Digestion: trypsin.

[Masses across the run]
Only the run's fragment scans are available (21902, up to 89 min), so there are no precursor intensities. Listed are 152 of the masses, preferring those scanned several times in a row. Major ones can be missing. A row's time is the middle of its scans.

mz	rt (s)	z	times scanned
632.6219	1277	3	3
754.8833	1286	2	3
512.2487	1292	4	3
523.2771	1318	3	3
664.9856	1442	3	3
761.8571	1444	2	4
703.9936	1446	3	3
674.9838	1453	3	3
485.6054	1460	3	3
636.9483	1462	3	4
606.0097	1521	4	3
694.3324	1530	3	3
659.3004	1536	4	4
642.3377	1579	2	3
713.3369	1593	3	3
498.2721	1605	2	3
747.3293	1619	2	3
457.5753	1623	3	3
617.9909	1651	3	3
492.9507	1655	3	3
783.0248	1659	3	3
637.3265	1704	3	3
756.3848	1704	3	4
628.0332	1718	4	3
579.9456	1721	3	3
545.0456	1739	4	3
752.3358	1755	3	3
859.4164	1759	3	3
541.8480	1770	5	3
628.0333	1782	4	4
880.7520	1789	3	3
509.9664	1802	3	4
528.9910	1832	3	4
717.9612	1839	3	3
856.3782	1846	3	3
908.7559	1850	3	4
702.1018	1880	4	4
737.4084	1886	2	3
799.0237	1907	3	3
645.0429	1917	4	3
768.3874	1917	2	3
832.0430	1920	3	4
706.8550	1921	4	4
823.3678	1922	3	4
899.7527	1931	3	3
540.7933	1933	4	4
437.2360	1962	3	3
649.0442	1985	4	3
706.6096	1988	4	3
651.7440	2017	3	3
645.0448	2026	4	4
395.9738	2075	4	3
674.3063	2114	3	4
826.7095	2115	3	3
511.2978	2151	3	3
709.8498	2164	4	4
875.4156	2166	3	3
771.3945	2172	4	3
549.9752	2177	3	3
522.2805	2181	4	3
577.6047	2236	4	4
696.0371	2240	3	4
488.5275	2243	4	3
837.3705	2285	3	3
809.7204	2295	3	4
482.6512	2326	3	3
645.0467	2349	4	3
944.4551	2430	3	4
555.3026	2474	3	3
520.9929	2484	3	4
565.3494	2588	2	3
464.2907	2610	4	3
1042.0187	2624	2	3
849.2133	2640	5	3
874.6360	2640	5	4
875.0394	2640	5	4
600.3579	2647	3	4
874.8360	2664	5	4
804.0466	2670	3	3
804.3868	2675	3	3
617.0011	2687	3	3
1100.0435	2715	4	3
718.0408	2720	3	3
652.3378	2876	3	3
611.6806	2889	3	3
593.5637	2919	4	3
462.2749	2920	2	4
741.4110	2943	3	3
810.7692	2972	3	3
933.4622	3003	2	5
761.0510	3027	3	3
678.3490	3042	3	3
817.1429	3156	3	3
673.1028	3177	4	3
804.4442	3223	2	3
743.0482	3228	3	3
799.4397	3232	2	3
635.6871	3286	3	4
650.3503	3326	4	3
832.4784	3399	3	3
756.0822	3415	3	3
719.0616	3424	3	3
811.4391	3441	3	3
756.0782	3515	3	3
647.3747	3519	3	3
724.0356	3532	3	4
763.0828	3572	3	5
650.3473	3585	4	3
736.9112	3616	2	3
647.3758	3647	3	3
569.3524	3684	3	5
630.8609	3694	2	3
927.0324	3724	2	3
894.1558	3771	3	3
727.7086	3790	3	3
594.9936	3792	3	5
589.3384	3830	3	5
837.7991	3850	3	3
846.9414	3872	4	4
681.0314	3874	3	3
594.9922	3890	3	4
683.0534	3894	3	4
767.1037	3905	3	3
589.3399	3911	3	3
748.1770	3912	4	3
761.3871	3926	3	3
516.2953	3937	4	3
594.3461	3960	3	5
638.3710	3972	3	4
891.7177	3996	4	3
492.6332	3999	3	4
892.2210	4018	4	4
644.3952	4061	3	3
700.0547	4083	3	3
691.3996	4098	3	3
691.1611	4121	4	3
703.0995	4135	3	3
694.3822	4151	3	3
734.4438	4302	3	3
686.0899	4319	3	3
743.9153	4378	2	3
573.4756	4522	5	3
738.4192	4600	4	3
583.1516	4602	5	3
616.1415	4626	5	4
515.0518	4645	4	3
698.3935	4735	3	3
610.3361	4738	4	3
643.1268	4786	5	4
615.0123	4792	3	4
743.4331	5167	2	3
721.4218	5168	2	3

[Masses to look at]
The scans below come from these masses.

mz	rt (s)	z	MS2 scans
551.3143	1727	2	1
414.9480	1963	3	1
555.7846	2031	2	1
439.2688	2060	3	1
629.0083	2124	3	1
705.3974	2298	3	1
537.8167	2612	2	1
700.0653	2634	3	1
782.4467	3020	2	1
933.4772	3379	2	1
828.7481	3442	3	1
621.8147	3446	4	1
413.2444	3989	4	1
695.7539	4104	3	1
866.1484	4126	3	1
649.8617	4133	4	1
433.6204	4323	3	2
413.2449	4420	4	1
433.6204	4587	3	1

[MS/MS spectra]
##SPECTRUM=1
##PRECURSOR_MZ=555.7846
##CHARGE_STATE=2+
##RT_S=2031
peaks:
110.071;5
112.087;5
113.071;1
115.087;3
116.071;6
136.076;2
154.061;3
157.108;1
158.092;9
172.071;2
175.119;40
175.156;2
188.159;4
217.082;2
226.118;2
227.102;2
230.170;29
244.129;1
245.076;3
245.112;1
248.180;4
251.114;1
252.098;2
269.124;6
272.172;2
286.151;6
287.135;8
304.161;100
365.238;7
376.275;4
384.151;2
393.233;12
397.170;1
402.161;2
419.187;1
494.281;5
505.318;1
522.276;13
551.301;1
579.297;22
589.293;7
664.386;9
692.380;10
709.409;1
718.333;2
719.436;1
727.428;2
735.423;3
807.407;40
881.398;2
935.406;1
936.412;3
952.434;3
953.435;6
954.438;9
Fragment matches:
* 304.161 = y2
* 175.119 = y1
* 807.407 = b5
* 230.170 = tag ion
* 579.297 = b3
* 522.276 = b2
* 393.233 = b1
* 692.380 = b4
* 664.386 = a4
* 158.092 = y1-NH3
* 287.135 = y2-NH3
* 365.238 = a1
* 589.293 = y5
* 286.151 = y2-H2O
* 112.087 = R-NH3 immonium
* 494.281 = a2
* 245.076 = internal-DE
* 136.076 = Y immonium
* 402.161 = y3-NH3
* 217.082 = internal-DE-CO
* 718.333 = y6
* 157.108 = y1-H2O
* 551.301 = a3
* 419.187 = y3
Rank 1: [+229.1629]-YEGIDER
Estimated confidence: high, 99%

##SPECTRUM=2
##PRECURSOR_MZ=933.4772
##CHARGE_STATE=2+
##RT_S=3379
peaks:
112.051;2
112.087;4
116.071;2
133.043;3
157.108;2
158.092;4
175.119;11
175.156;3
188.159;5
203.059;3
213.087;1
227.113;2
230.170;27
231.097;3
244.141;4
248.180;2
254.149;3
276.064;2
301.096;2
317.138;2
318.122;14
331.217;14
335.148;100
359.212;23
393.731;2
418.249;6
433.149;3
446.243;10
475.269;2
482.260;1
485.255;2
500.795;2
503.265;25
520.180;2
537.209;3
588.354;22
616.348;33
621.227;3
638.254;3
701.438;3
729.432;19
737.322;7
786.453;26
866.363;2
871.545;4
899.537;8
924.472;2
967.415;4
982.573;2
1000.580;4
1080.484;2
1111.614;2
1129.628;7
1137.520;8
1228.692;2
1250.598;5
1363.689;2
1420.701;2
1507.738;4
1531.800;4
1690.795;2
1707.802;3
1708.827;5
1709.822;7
Fragment matches:
* 335.148 = y2
* 616.348 = b4
* 230.170 = tag ion
* 786.453 = b6
* 503.265 = b3
* 359.212 = b1
* 588.354 = a4
* 729.432 = b5
* 318.122 = y2-NH3
* 331.217 = a1
* 175.119 = y1
* 446.243 = b2
* 899.537 = b7
* 1137.520 = y10
* 737.322 = y6
* 1129.628 = b9
* 418.249 = a2
* 1250.598 = y11
* 158.092 = y1-NH3
* 1507.738 = y14
* 112.087 = R-NH3 immonium
* 1531.800 = b13
* 871.545 = a7
* 1000.580 = b8
* 967.415 = y8
* 433.149 = y3-NH3
* 133.043 = C(cam) immonium
* 701.438 = a5
* 638.254 = y5
* 621.227 = y5-NH3
* 231.097 = internal-TE
* 537.209 = y4
* 1420.701 = y13
* 982.573 = b8-H2O
* 924.472 = p-H2O(2+)
* 475.269 = a3
* 276.064 = internal-DC[+57.0215]
* 520.180 = y4-NH3
* 1228.692 = b10
* 866.363 = y7
* 485.255 = b3-H2O
* 317.138 = y2-H2O
* 1111.614 = b9-H2O
* 157.108 = y1-H2O
* 1363.689 = y12
* 213.087 = internal-TE-H2O
Rank 1: [+229.1629]-ESGLLGLTEVTSDC[+57.0215]R
Estimated confidence: high, 99%

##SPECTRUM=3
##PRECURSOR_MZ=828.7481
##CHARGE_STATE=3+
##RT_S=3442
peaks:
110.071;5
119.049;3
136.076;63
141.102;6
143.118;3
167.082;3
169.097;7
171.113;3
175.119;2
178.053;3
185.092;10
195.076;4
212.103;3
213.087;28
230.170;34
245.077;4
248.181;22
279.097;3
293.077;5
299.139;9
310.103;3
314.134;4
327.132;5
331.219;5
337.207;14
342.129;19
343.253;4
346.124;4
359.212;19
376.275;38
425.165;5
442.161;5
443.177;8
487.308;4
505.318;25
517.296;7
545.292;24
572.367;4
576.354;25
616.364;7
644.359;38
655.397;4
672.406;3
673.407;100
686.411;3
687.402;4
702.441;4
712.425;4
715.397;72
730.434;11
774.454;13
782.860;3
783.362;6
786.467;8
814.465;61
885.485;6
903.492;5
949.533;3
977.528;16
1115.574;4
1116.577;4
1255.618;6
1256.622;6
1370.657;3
Fragment matches:
* 673.407 = y4
* 715.397 = b4
* 136.076 = Y immonium
* 814.465 = b5
* 644.359 = b3
* 376.275 = y1
* 230.170 = tag ion
* 213.087 = internal-PD
* 505.318 = y2
* 576.354 = y3
* 545.292 = b2
* 359.212 = b1
* 342.129 = internal-PDE
* 977.528 = b6
* 337.207 = y4(2+)
* 774.454 = y5
* 185.092 = internal-PD-CO
* 299.139 = internal-YY-CO
* 443.177 = internal-PDET
* 786.467 = a5
* 169.097 = internal-PA
* 616.364 = a3
* 517.296 = a2
* 1256.622 = b8 iso1
* 141.102 = internal-PA-CO
* 885.485 = y6-H2O
* 1255.618 = b8
* 442.161 = internal-YYD
* 331.219 = a1
* 903.492 = y6
* 327.132 = internal-YY
* 1116.577 = y8 iso1
* 346.124 = internal-DET
* 245.077 = internal-DE
* 1115.574 = y8
* 487.308 = y2-H2O
* 687.402 = a4
* 655.397 = y4-H2O
* 143.118 = internal-VA-CO
* 171.113 = internal-VA
* 212.103 = internal-NP
* 279.097 = internal-YD
* 949.533 = a6
Rank 1: [+229.1629]-EWVAVYYDNPDETPAEK[+229.1629]
Estimated confidence: high, 99%

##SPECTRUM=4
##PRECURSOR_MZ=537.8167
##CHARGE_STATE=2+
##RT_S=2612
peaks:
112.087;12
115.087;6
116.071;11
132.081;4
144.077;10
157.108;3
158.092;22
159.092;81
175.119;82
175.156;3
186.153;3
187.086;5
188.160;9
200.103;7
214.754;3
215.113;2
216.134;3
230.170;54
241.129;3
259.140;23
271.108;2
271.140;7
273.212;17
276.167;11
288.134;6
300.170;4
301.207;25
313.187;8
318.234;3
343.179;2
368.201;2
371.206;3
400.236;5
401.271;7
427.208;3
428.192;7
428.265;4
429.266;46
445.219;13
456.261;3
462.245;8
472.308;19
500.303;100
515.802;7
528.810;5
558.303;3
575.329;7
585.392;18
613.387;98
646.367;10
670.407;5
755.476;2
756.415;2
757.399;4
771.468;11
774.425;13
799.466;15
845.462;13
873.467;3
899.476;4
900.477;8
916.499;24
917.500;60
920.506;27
Fragment matches:
* 500.303 = b3
* 613.387 = b4
* 175.119 = y1
* 159.092 = W immonium
* 230.170 = tag ion
* 429.266 = b2
* 301.207 = b1
* 259.140 = y2-NH3
* 158.092 = y1-NH3
* 472.308 = a3
* 585.392 = a4
* 273.212 = a1
* 799.466 = b5
* 445.219 = y3-NH3
* 774.425 = y6
* 112.087 = R-NH3 immonium
* 771.468 = a5
* 276.167 = y2
* 646.367 = y5
* 313.187 = internal-QAL
* 462.245 = y3
* 200.103 = internal-QA
* 401.271 = a2
* 575.329 = y4
* 288.134 = internal-WT
* 528.810 = p-H2O(2+)
* 757.399 = y6-NH3
* 300.170 = internal-LW
* 157.108 = y1-H2O
* 371.206 = internal-ALW
* 558.303 = y4-NH3
* 756.415 = y6-H2O
Rank 1: [+229.1629]-AQALWTR
Estimated confidence: high, 99%

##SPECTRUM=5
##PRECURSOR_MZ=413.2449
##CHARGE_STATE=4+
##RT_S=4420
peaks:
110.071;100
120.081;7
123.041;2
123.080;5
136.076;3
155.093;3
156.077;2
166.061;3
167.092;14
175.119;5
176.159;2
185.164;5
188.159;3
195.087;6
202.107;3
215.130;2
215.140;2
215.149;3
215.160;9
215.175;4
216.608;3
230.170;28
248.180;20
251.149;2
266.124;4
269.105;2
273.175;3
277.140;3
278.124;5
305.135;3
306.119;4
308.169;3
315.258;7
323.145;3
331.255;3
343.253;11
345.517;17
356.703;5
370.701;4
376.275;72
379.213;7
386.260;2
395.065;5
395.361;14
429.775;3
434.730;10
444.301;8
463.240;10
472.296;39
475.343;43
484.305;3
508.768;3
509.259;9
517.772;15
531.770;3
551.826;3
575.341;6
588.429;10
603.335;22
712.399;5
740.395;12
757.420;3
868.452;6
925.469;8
Fragment matches:
* 110.071 = H immonium
* 376.275 = y1
* 475.343 = y2
* 472.296 = b2
* 230.170 = tag ion
* 603.335 = b3
* 167.092 = internal-GH-CO
* 740.395 = b4
* 343.253 = b1
* 463.240 = b6(2+)
* 434.730 = b5(2+)
* 588.429 = y3
* 444.301 = a2
* 925.469 = b6
* 315.258 = a1
* 575.341 = a3
* 868.452 = b5
* 195.087 = internal-GH
* 712.399 = a4
* 370.701 = b4(2+)
* 266.124 = internal-HQ
* 531.770 = b7(2+)
* 323.145 = internal-HQG
* 308.169 = internal-GHL
* 269.105 = internal-MH
* 251.149 = internal-HL
Rank 1: [+229.1629]-LEMHQGHLVK[+229.1629]
Estimated confidence: high, 99%

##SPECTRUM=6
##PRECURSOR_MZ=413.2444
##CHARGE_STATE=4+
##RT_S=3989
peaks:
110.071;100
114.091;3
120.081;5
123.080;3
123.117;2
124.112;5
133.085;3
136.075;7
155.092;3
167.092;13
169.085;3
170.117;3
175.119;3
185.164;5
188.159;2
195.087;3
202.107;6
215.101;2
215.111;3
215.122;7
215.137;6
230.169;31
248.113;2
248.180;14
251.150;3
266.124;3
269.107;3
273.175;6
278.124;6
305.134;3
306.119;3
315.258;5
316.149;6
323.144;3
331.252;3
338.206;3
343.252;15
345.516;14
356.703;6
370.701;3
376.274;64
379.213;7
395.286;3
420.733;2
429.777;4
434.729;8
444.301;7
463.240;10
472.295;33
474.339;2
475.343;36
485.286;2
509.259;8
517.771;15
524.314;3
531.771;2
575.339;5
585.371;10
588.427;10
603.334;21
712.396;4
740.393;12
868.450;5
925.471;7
Same precursor as scan 5, but 7 min earlier. Shared peaks include that scan's b5, b5(2+), b6, b6(2+), b7(2+), y1, y2 and y3.
Fragment matches:
* 110.071 = H immonium
* 376.274 = y1
* 475.343 = y2
* 472.295 = b2
* 230.169 = tag ion
* 603.334 = b3
* 343.252 = b1
* 167.092 = internal-GH-CO
* 740.393 = b4
* 463.240 = b6(2+)
* 588.427 = y3
* 434.729 = b5(2+)
* 925.471 = b6
* 444.301 = a2
* 868.450 = b5
* 315.258 = a1
* 575.339 = a3
* 712.396 = a4
* 370.701 = b4(2+)
* 323.144 = internal-HQG
* 524.314 = y7(2+)
* 266.124 = internal-HQ
* 251.150 = internal-HL
* 195.087 = internal-GH
* 269.107 = internal-MH
* 531.771 = b7(2+)
Rank 1: [+229.1629]-LEMHQGHLVK[+229.1629]
Estimated confidence: high, 99%

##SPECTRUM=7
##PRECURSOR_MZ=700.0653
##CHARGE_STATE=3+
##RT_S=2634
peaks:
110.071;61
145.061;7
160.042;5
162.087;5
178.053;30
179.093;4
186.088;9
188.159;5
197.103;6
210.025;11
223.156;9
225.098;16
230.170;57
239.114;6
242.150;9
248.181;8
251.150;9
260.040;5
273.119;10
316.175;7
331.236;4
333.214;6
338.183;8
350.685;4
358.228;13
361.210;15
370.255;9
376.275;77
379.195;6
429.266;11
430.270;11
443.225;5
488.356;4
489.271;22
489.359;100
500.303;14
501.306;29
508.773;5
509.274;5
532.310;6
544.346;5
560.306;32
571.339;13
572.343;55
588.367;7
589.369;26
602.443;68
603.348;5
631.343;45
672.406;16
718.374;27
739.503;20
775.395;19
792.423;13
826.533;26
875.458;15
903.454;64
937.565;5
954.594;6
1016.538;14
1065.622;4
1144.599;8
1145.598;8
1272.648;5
Fragment matches:
* 489.359 = y2
* 376.275 = y1
* 602.443 = y3
* 903.454 = b7
* 110.071 = H immonium
* 230.170 = tag ion
* 631.343 = b4
* 560.306 = b3
* 718.374 = b5
* 826.533 = y5
* 589.369 = y8-H2O(2+)
* 489.271 = b2
* 739.503 = y4
* 775.395 = b6
* 225.098 = internal-SH
* 361.210 = b1
* 875.458 = a7
* 1016.538 = b8
* 273.119 = internal-SGQ
* 251.150 = internal-HL
* 186.088 = internal-GQ
* 370.255 = y4(2+)
* 242.150 = internal-QL
* 223.156 = internal-HL-CO
* 1145.598 = b9 iso1
* 1144.599 = b9
* 338.183 = internal-SHL
* 145.061 = internal-SG
* 197.103 = internal-SH-CO
* 532.310 = a3
* 333.214 = a1
* 954.594 = y6
* 1272.648 = b10
* 937.565 = y6-NH3
* 603.348 = a4
* 1065.622 = y7-NH3
Rank 1: [+229.1629]-MQAASGQLQQSHLLK[+229.1629]
Estimated confidence: high, 99%

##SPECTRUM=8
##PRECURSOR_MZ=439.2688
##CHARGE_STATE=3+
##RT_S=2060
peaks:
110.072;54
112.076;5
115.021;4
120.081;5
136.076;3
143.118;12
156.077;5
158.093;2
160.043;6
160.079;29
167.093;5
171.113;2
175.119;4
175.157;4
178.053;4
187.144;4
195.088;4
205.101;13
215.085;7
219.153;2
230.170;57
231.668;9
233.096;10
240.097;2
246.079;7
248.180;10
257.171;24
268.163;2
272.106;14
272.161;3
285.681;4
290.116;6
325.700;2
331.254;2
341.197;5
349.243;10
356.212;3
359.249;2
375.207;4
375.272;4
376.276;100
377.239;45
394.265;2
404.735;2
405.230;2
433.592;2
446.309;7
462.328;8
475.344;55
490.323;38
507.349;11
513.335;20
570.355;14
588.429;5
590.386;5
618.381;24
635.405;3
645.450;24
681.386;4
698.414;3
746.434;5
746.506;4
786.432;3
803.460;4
Fragment matches:
* 376.276 = y1
* 230.170 = tag ion
* 110.072 = H immonium
* 377.239 = b1
* 490.323 = b2
* 257.171 = y2(2+)
* 618.381 = b3
* 513.335 = y2
* 570.355 = y3
* 349.243 = a1
* 462.328 = a2
* 746.434 = b4
* 167.093 = internal-GH-CO
* 341.197 = y4-NH3(2+)
* 590.386 = a3
* 120.081 = F immonium
* 803.460 = b5
* 195.088 = internal-GH
* 285.681 = y3(2+)
* 681.386 = y4-NH3
* 786.432 = b5-NH3
* 698.414 = y4
* 359.249 = y1-NH3
* 433.592 = p-NH3(3+)
* 405.230 = y5-NH3(2+)
Rank 1: [+229.1629]-FIQQGHK[+229.1629]
Estimated confidence: high, 99%

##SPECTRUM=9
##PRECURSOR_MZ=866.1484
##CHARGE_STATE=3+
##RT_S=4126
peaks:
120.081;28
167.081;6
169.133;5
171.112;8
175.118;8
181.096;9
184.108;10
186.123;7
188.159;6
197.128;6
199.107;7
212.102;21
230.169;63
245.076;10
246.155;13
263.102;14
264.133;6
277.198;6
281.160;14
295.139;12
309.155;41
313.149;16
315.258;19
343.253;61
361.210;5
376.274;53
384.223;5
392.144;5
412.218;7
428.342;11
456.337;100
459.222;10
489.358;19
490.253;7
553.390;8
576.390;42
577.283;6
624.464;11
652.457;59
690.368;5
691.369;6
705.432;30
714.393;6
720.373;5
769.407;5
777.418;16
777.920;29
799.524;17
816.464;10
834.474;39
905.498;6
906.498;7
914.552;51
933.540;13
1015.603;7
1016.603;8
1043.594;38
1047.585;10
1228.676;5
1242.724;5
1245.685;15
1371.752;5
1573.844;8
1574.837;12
Fragment matches:
* 456.337 = b2
* 230.169 = tag ion
* 343.253 = b1
* 652.457 = b4
* 376.274 = y1
* 914.552 = b6
* 576.390 = y3
* 309.155 = internal-PPN
* 834.474 = y5
* 1043.594 = b7
* 705.432 = y4
* 777.920 = y12(2+) iso1
* 120.081 = F immonium
* 212.102 = internal-PN
* 315.258 = a1
* 489.358 = y2
* 799.524 = b5
* 313.149 = internal-NPT
* 777.418 = y12(2+)
* 1245.685 = y9
* 263.102 = internal-FD
* 933.540 = y6
* 295.139 = internal-NPT-H2O
* 624.464 = a4
* 428.342 = a2
* 184.108 = internal-PN-CO
* 459.222 = internal-PVFD
* 1047.585 = y7
* 245.076 = internal-DE
* 816.464 = y5-H2O
* 181.096 = internal-PT-H2O
* 171.112 = internal-PT-CO
* 553.390 = b3
* 1016.603 = a7 iso1
* 412.218 = internal-PTNV
* 1015.603 = a7
* 199.107 = internal-PT
* 197.128 = internal-PV
* 169.133 = internal-PV-CO
* 720.373 = y11-NH3(2+)
* 392.144 = internal-FDE
Rank 1: [+229.1629]-ILPVFDEPPNPTNVEESLK[+229.1629]
Estimated confidence: high, 99%

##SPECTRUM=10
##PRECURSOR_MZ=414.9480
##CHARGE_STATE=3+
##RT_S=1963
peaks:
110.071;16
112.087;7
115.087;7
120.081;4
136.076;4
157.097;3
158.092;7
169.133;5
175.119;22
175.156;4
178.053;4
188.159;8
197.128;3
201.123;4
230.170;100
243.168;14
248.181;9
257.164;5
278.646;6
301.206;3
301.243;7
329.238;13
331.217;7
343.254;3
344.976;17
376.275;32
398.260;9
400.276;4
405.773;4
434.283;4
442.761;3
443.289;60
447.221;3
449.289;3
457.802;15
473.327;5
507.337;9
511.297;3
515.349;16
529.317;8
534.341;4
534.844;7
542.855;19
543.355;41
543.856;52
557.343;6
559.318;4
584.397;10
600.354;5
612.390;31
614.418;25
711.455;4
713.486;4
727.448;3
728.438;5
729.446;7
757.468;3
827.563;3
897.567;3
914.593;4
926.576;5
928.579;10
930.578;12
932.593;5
Fragment matches:
* 230.170 = tag ion
* 376.275 = y1
* 612.390 = b4
* 614.418 = y3-NH3
* 515.349 = y2-NH3
* 457.802 = y6(2+)
* 329.238 = b1
* 584.397 = a4
* 398.260 = b2-H2O
* 301.243 = a1
* 112.087 = R-NH3 immonium
* 713.486 = y4-NH3
* 405.773 = y5-NH3(2+)
* 914.593 = y6
* 711.455 = b5
* 434.283 = b6(2+)
* 827.563 = y5
* 449.289 = y6-NH3(2+)
* 897.567 = y6-NH3
Rank 1: [+229.1629]-VSPVVRK[+229.1629]
Estimated confidence: fairly high, 95%

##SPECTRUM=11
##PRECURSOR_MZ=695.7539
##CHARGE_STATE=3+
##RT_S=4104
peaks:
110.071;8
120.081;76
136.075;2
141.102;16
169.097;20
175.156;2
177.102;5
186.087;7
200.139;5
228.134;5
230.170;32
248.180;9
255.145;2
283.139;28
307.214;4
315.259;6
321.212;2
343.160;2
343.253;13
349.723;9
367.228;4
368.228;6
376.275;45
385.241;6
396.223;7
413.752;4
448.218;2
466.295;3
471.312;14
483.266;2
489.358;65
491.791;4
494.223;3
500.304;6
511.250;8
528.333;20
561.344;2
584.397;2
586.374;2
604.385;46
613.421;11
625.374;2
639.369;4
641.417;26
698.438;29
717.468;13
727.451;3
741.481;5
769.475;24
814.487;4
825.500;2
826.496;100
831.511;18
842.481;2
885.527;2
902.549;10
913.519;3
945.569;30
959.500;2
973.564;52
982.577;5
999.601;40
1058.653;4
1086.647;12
Fragment matches:
* 826.496 = b7
* 120.081 = F immonium
* 489.358 = y2
* 973.564 = b8
* 604.385 = y3
* 376.275 = y1
* 999.601 = y7
* 230.170 = tag ion
* 945.569 = a8
* 698.438 = b5
* 283.139 = internal-PAN
* 641.417 = b4
* 769.475 = b6
* 528.333 = b3
* 169.097 = internal-PA
* 831.511 = y5
* 141.102 = internal-PA-CO
* 471.312 = b2
* 717.468 = y4
* 343.253 = b1
* 1086.647 = b9
* 613.421 = a4
* 902.549 = y6
* 511.250 = internal-PANLD
* 186.087 = internal-QG
* 396.223 = internal-IPAN
* 500.304 = y7(2+)
* 315.259 = a1
* 200.139 = internal-NL-CO
* 982.577 = y7-NH3
* 741.481 = a6
* 228.134 = internal-NL
* 814.487 = y5-NH3
* 1058.653 = a9
* 491.791 = y7-NH3(2+)
* 343.160 = internal-NLD
* 885.527 = y6-NH3
* 586.374 = y3-H2O
Rank 1: [+229.1629]-IQGIGAGFIPANLDLK[+229.1629]
Estimated confidence: high, 99%

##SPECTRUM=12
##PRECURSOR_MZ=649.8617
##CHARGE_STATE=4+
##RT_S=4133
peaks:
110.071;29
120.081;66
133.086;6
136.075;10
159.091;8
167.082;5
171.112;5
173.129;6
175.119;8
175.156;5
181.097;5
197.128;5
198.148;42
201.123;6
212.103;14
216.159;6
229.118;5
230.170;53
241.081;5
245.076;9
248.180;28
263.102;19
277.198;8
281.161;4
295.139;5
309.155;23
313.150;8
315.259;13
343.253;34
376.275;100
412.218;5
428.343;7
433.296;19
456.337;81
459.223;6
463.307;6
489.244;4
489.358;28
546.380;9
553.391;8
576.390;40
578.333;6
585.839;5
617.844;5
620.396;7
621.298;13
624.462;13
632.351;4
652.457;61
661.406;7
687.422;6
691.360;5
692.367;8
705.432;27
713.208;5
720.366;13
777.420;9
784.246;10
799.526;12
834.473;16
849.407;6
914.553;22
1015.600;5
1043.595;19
Same neutral mass as scan 9, at another charge and at about the same time. Recurring here: that scan's b6, b7, y1, y2, y3, y4, y5 and y12(2+).
Fragment matches:
* 376.275 = y1
* 456.337 = b2
* 120.081 = F immonium
* 652.457 = b4
* 230.170 = tag ion
* 576.390 = y3
* 343.253 = b1
* 489.358 = y2
* 705.432 = y4
* 309.155 = internal-PPN
* 914.553 = b6
* 1043.595 = b7
* 263.102 = internal-FD
* 834.473 = y5
* 212.103 = internal-PN
* 624.462 = a4
* 621.298 = internal-PPNPTN
* 315.259 = a1
* 799.526 = b5
* 777.420 = y12(2+)
* 245.076 = internal-DE
* 553.391 = b3
* 313.150 = internal-NPT
* 428.343 = a2
* 459.223 = internal-PVFD
* 201.123 = internal-SL
* 687.422 = y4-H2O
* 173.129 = internal-SL-CO
* 295.139 = internal-NPT-H2O
* 229.118 = internal-VE
* 197.128 = internal-PV
* 1015.600 = a7
* 412.218 = internal-PTNV
Rank 1: [+229.1629]-ILPVFDEPPNPTNVEESLK[+229.1629]
Estimated confidence: high, 99%

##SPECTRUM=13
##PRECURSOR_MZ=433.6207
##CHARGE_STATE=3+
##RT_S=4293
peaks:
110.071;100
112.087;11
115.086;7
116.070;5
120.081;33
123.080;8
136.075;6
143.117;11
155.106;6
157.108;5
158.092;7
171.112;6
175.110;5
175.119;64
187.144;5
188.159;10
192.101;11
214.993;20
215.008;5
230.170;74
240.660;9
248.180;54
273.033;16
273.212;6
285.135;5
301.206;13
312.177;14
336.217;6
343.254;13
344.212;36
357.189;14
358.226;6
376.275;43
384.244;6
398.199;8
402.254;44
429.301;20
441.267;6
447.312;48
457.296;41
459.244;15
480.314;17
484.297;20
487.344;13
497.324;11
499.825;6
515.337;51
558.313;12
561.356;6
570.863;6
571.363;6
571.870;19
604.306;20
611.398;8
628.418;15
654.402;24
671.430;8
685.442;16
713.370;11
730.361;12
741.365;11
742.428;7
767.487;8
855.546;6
Fragment matches:
* 230.170 = tag ion
* 175.119 = y1
* 515.337 = b3
* 402.254 = b2
* 654.402 = y6-NH3
* 484.297 = y4-NH3
* 685.442 = b5
* 628.418 = b4
* 487.344 = a3
* 301.206 = b1
* 112.087 = R-NH3 immonium
* 497.324 = b3-H2O
* 671.430 = y6
* 767.487 = y7-NH3
* 158.092 = y1-NH3
* 855.546 = b7
* 273.212 = a1
* 499.825 = y9(2+)
* 336.217 = y6(2+)
* 384.244 = b2-H2O
* 157.108 = y1-H2O
Rank 1: [+229.1629]-ATLLGLGLRR
Estimated confidence: high, 99%

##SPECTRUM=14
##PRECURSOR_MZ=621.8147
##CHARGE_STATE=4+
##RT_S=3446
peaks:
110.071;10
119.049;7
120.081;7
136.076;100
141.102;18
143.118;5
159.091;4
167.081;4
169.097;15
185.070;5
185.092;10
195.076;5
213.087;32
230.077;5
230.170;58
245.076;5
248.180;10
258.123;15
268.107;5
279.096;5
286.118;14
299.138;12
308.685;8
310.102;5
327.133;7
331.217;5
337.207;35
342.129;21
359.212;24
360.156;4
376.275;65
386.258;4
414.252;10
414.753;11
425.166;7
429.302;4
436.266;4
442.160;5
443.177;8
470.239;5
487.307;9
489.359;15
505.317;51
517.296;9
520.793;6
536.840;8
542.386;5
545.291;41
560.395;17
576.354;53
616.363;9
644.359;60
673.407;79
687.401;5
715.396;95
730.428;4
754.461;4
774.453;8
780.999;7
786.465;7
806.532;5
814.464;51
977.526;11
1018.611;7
The same neutral mass as scan 3, at another charge and at about the same time. Recurring here: scan 3's b5, b6, y1, y2, y3, y4, y4(2+) and y5.
Fragment matches:
* 136.076 = Y immonium
* 715.396 = b4
* 673.407 = y4
* 376.275 = y1
* 644.359 = b3
* 230.170 = tag ion
* 576.354 = y3
* 505.317 = y2
* 814.464 = b5
* 545.291 = b2
* 337.207 = y4(2+)
* 213.087 = internal-PD
* 359.212 = b1
* 342.129 = internal-PDE
* 141.102 = internal-PA-CO
* 169.097 = internal-PA
* 299.138 = internal-YY-CO
* 977.526 = b6
* 185.092 = internal-PD-CO
* 517.296 = a2
* 616.363 = a3
* 487.307 = y2-H2O
* 443.177 = internal-PDET
* 774.453 = y5
* 786.465 = a5
* 327.133 = internal-YY
* 442.160 = internal-YYD
* 230.077 = internal-DN
* 245.076 = internal-DE
* 331.217 = a1
* 687.401 = a4
* 279.096 = internal-YD
* 159.091 = W immonium
Rank 1: [+229.1629]-EWVAVYYDNPDETPAEK[+229.1629]
Estimated confidence: high, 99%

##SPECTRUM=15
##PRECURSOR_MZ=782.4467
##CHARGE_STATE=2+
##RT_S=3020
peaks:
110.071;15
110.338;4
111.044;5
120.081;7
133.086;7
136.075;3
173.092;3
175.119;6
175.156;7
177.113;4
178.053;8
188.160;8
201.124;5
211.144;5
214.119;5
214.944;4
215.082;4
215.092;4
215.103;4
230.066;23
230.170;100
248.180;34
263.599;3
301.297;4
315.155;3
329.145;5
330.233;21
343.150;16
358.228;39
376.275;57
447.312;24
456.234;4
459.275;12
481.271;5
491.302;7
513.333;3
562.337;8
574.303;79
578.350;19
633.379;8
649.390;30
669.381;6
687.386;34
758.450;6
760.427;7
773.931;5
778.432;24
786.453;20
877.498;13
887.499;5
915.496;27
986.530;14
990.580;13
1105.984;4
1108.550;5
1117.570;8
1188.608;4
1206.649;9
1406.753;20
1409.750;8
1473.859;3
Fragment matches:
* 230.170 = tag ion
* 574.303 = b3
* 376.275 = y1
* 358.228 = b1
* 687.386 = b4
* 649.390 = y4
* 915.496 = b6
* 447.312 = y2
* 778.432 = y5
* 330.233 = a1
* 786.453 = b5
* 578.350 = y3
* 986.530 = b7
* 990.580 = y7
* 877.498 = y6
* 459.275 = b2
* 1206.649 = y9
* 1117.570 = b8
* 760.427 = y5-H2O
* 669.381 = b4-H2O
* 887.499 = a6
* 773.931 = p-NH3(2+)
* 1188.608 = b9
Rank 1: [+229.1629]-QTDLVEAMAK[+229.1629]
Estimated confidence: high, 99%

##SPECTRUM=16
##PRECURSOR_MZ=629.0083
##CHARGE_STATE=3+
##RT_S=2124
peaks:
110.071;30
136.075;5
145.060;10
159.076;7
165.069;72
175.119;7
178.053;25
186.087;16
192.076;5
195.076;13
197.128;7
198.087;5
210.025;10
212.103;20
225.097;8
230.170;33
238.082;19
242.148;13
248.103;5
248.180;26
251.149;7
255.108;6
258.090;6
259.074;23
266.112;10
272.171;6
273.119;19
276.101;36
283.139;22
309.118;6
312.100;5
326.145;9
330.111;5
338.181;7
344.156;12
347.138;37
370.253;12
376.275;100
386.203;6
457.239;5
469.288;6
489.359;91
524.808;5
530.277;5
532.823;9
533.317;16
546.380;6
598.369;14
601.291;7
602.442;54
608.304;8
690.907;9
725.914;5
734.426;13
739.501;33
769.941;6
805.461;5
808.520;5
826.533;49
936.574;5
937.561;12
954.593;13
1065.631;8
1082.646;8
Relative to scan 7, the neutral mass is about 213.17 Da lighter. Recurring here: scan 7's y1, y2, y3, y4, y4(2+), y5 and y6. Moved by the same mass: scan 7's b2 to 276.101, b3 to 347.138.
Fragment matches:
* 376.275 = y1
* 489.359 = y2
* 602.442 = y3
* 826.533 = y5
* 347.138 = b3
* 276.101 = b2
* 230.170 = tag ion
* 739.501 = y4
* 110.071 = H immonium
* 259.074 = b2-NH3
* 283.139 = b3-CH4SO
* 212.103 = b2-CH4SO
* 273.119 = internal-SGQ
* 186.087 = internal-GQ
* 533.317 = y7-NH3(2+)
* 598.369 = y8(2+)
* 242.148 = internal-QL
* 954.593 = y6
* 734.426 = y11(2+)
* 937.561 = y6-NH3
* 370.253 = y4(2+)
* 344.156 = internal-QQS
* 145.060 = internal-SG
* 532.823 = y7-H2O(2+)
* 690.907 = y10(2+)
* 326.145 = internal-QQS-H2O
* 1082.646 = y7
* 1065.631 = y7-NH3
* 225.097 = internal-SH
* 159.076 = internal-AS
* 338.181 = internal-SHL
* 251.149 = internal-HL
* 469.288 = y6-NH3(2+)
* 258.090 = b2-H2O
* 769.941 = y12(2+)
* 386.203 = internal-SGQL
* 255.108 = internal-SGQ-H2O
* 936.574 = y6-H2O
* 248.103 = a2
* 808.520 = y5-H2O
* 805.461 = y13(2+)
* 725.914 = y11-NH3(2+)
* 457.239 = internal-LQQS
* 330.111 = b3-NH3
Rank 1: M[+15.9949]QAASGQLQQSHLLK[+229.1629]
Estimated confidence: high, 99%

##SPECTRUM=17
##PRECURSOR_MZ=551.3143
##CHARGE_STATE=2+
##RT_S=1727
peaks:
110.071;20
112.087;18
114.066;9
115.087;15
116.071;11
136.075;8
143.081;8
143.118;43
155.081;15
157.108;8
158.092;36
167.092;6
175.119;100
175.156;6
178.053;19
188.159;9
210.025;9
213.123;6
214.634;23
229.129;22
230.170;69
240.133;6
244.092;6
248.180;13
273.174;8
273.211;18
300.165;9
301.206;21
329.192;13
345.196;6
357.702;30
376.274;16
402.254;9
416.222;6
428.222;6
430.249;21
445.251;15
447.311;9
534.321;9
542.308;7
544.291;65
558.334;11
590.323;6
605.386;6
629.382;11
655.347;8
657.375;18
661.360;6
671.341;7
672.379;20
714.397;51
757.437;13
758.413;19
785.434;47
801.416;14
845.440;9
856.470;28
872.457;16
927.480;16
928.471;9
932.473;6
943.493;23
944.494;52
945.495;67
Fragment matches:
* 175.119 = y1
* 230.170 = tag ion
* 544.291 = b3
* 714.397 = b5
* 785.434 = b6
* 158.092 = y1-NH3
* 856.470 = b7
* 229.129 = y2-NH3
* 430.249 = b2
* 301.206 = b1
* 672.379 = y7
* 112.087 = R-NH3 immonium
* 273.211 = a1
* 657.375 = b4
* 115.087 = internal-AA-CO
* 445.251 = y5
* 801.416 = y8
* 757.437 = a6
* 629.382 = a4
* 558.334 = y6
* 402.254 = a2
* 300.165 = y3-NH3
* 157.108 = y1-H2O
* 655.347 = y7-NH3
* 143.081 = internal-AA
* 542.308 = p-H2O(2+)
* 244.092 = internal-EN
* 428.222 = y5-NH3
Rank 1: [+229.1629]-AENIGAAAR
Estimated confidence: high, 99%

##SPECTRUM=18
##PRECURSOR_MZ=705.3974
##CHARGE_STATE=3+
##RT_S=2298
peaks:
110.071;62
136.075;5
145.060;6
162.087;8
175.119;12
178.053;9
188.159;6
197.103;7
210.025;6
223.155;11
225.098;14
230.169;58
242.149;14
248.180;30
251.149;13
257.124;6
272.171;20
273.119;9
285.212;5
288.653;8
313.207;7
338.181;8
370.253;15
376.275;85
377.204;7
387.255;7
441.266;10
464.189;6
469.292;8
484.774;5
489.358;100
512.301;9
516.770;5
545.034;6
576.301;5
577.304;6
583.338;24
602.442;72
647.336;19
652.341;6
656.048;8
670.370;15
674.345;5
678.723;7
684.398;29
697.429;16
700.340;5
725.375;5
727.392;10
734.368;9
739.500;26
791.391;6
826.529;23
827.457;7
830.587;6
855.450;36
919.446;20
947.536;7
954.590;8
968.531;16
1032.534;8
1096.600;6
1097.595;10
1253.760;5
Relative to scan 16, this peptide measures about 229.17 Da heavier. Recurring here: that scan's y1, y2, y3, y4, y4(2+), y5 and y6. Moved by the same mass: scan 16's b3 to 576.301.
Fragment matches:
* 489.358 = y2
* 376.275 = y1
* 602.442 = y3
* 110.071 = H immonium
* 230.169 = tag ion
* 855.450 = b7-CH4SO
* 739.500 = y4
* 583.338 = b4-CH4SO
* 826.529 = y5
* 919.446 = b7
* 647.336 = b4
* 968.531 = b8-CH4SO
* 670.370 = b5-CH4SO
* 370.253 = y4(2+)
* 225.098 = internal-SH
* 242.149 = internal-QL
* 251.149 = internal-HL
* 223.155 = internal-HL-CO
* 727.392 = b6-CH4SO
* 441.266 = b2-CH4SO
* 512.301 = b3-CH4SO
* 734.368 = b5
* 273.119 = internal-SGQ
* 1032.534 = b8
* 954.590 = y6
* 338.181 = internal-SHL
* 197.103 = internal-SH-CO
* 377.204 = b1
* 145.060 = internal-SG
* 791.391 = b6
* 257.124 = internal-QQ
* 576.301 = b3
Rank 1: [+229.1629]-M[+15.9949]QAASGQLQQSHLLK[+229.1629]
Estimated confidence: high, 99%

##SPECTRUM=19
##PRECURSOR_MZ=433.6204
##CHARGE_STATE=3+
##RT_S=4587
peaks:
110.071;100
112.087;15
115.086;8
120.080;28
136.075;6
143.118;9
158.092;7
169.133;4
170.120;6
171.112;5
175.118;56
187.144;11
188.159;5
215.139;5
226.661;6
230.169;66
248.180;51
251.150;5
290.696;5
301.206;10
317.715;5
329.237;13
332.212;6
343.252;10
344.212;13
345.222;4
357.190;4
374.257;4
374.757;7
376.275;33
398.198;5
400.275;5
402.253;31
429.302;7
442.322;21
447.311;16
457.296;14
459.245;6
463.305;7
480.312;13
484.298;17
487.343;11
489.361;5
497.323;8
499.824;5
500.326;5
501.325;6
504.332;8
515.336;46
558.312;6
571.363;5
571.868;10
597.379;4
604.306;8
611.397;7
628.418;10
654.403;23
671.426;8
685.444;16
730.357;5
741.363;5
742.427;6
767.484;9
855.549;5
Same precursor as scan 13, but 5 min later. Shared peaks include scan 13's b2, b3, b4, b5, b7, y1, y6 and y9(2+).
Fragment matches:
* 230.169 = tag ion
* 175.118 = y1
* 515.336 = b3
* 402.253 = b2
* 654.403 = y6-NH3
* 484.298 = y4-NH3
* 685.444 = b5
* 112.087 = R-NH3 immonium
* 487.343 = a3
* 628.418 = b4
* 301.206 = b1
* 767.484 = y7-NH3
* 497.323 = b3-H2O
* 671.426 = y6
* 158.092 = y1-NH3
* 501.325 = y4
* 500.326 = y9(2+) iso1
* 855.549 = b7
* 499.824 = y9(2+)
* 374.257 = a2
* 597.379 = y5-NH3
Rank 1: [+229.1629]-ATLLGLGLRR
Estimated confidence: high, 99%

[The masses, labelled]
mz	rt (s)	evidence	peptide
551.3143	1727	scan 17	[+229.1629]-AENIGAAAR
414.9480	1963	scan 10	[+229.1629]-VSPVVRK[+229.1629]
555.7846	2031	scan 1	[+229.1629]-YEGIDER
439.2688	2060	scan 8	[+229.1629]-FIQQGHK[+229.1629]
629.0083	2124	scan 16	M[+15.9949]QAASGQLQQSHLLK[+229.1629]
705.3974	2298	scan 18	[+229.1629]-M[+15.9949]QAASGQLQQSHLLK[+229.1629]
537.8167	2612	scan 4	[+229.1629]-AQALWTR
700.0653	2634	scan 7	[+229.1629]-MQAASGQLQQSHLLK[+229.1629]
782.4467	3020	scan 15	[+229.1629]-QTDLVEAMAK[+229.1629]
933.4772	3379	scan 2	[+229.1629]-ESGLLGLTEVTSDC[+57.0215]R
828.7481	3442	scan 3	[+229.1629]-EWVAVYYDNPDETPAEK[+229.1629]
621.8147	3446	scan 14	[+229.1629]-EWVAVYYDNPDETPAEK[+229.1629]
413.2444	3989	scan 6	[+229.1629]-LEMHQGHLVK[+229.1629]
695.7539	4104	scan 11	[+229.1629]-IQGIGAGFIPANLDLK[+229.1629]
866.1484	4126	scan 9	[+229.1629]-ILPVFDEPPNPTNVEESLK[+229.1629]
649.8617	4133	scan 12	[+229.1629]-ILPVFDEPPNPTNVEESLK[+229.1629]
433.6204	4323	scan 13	[+229.1629]-ATLLGLGLRR
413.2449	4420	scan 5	[+229.1629]-LEMHQGHLVK[+229.1629]
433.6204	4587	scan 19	[+229.1629]-ATLLGLGLRR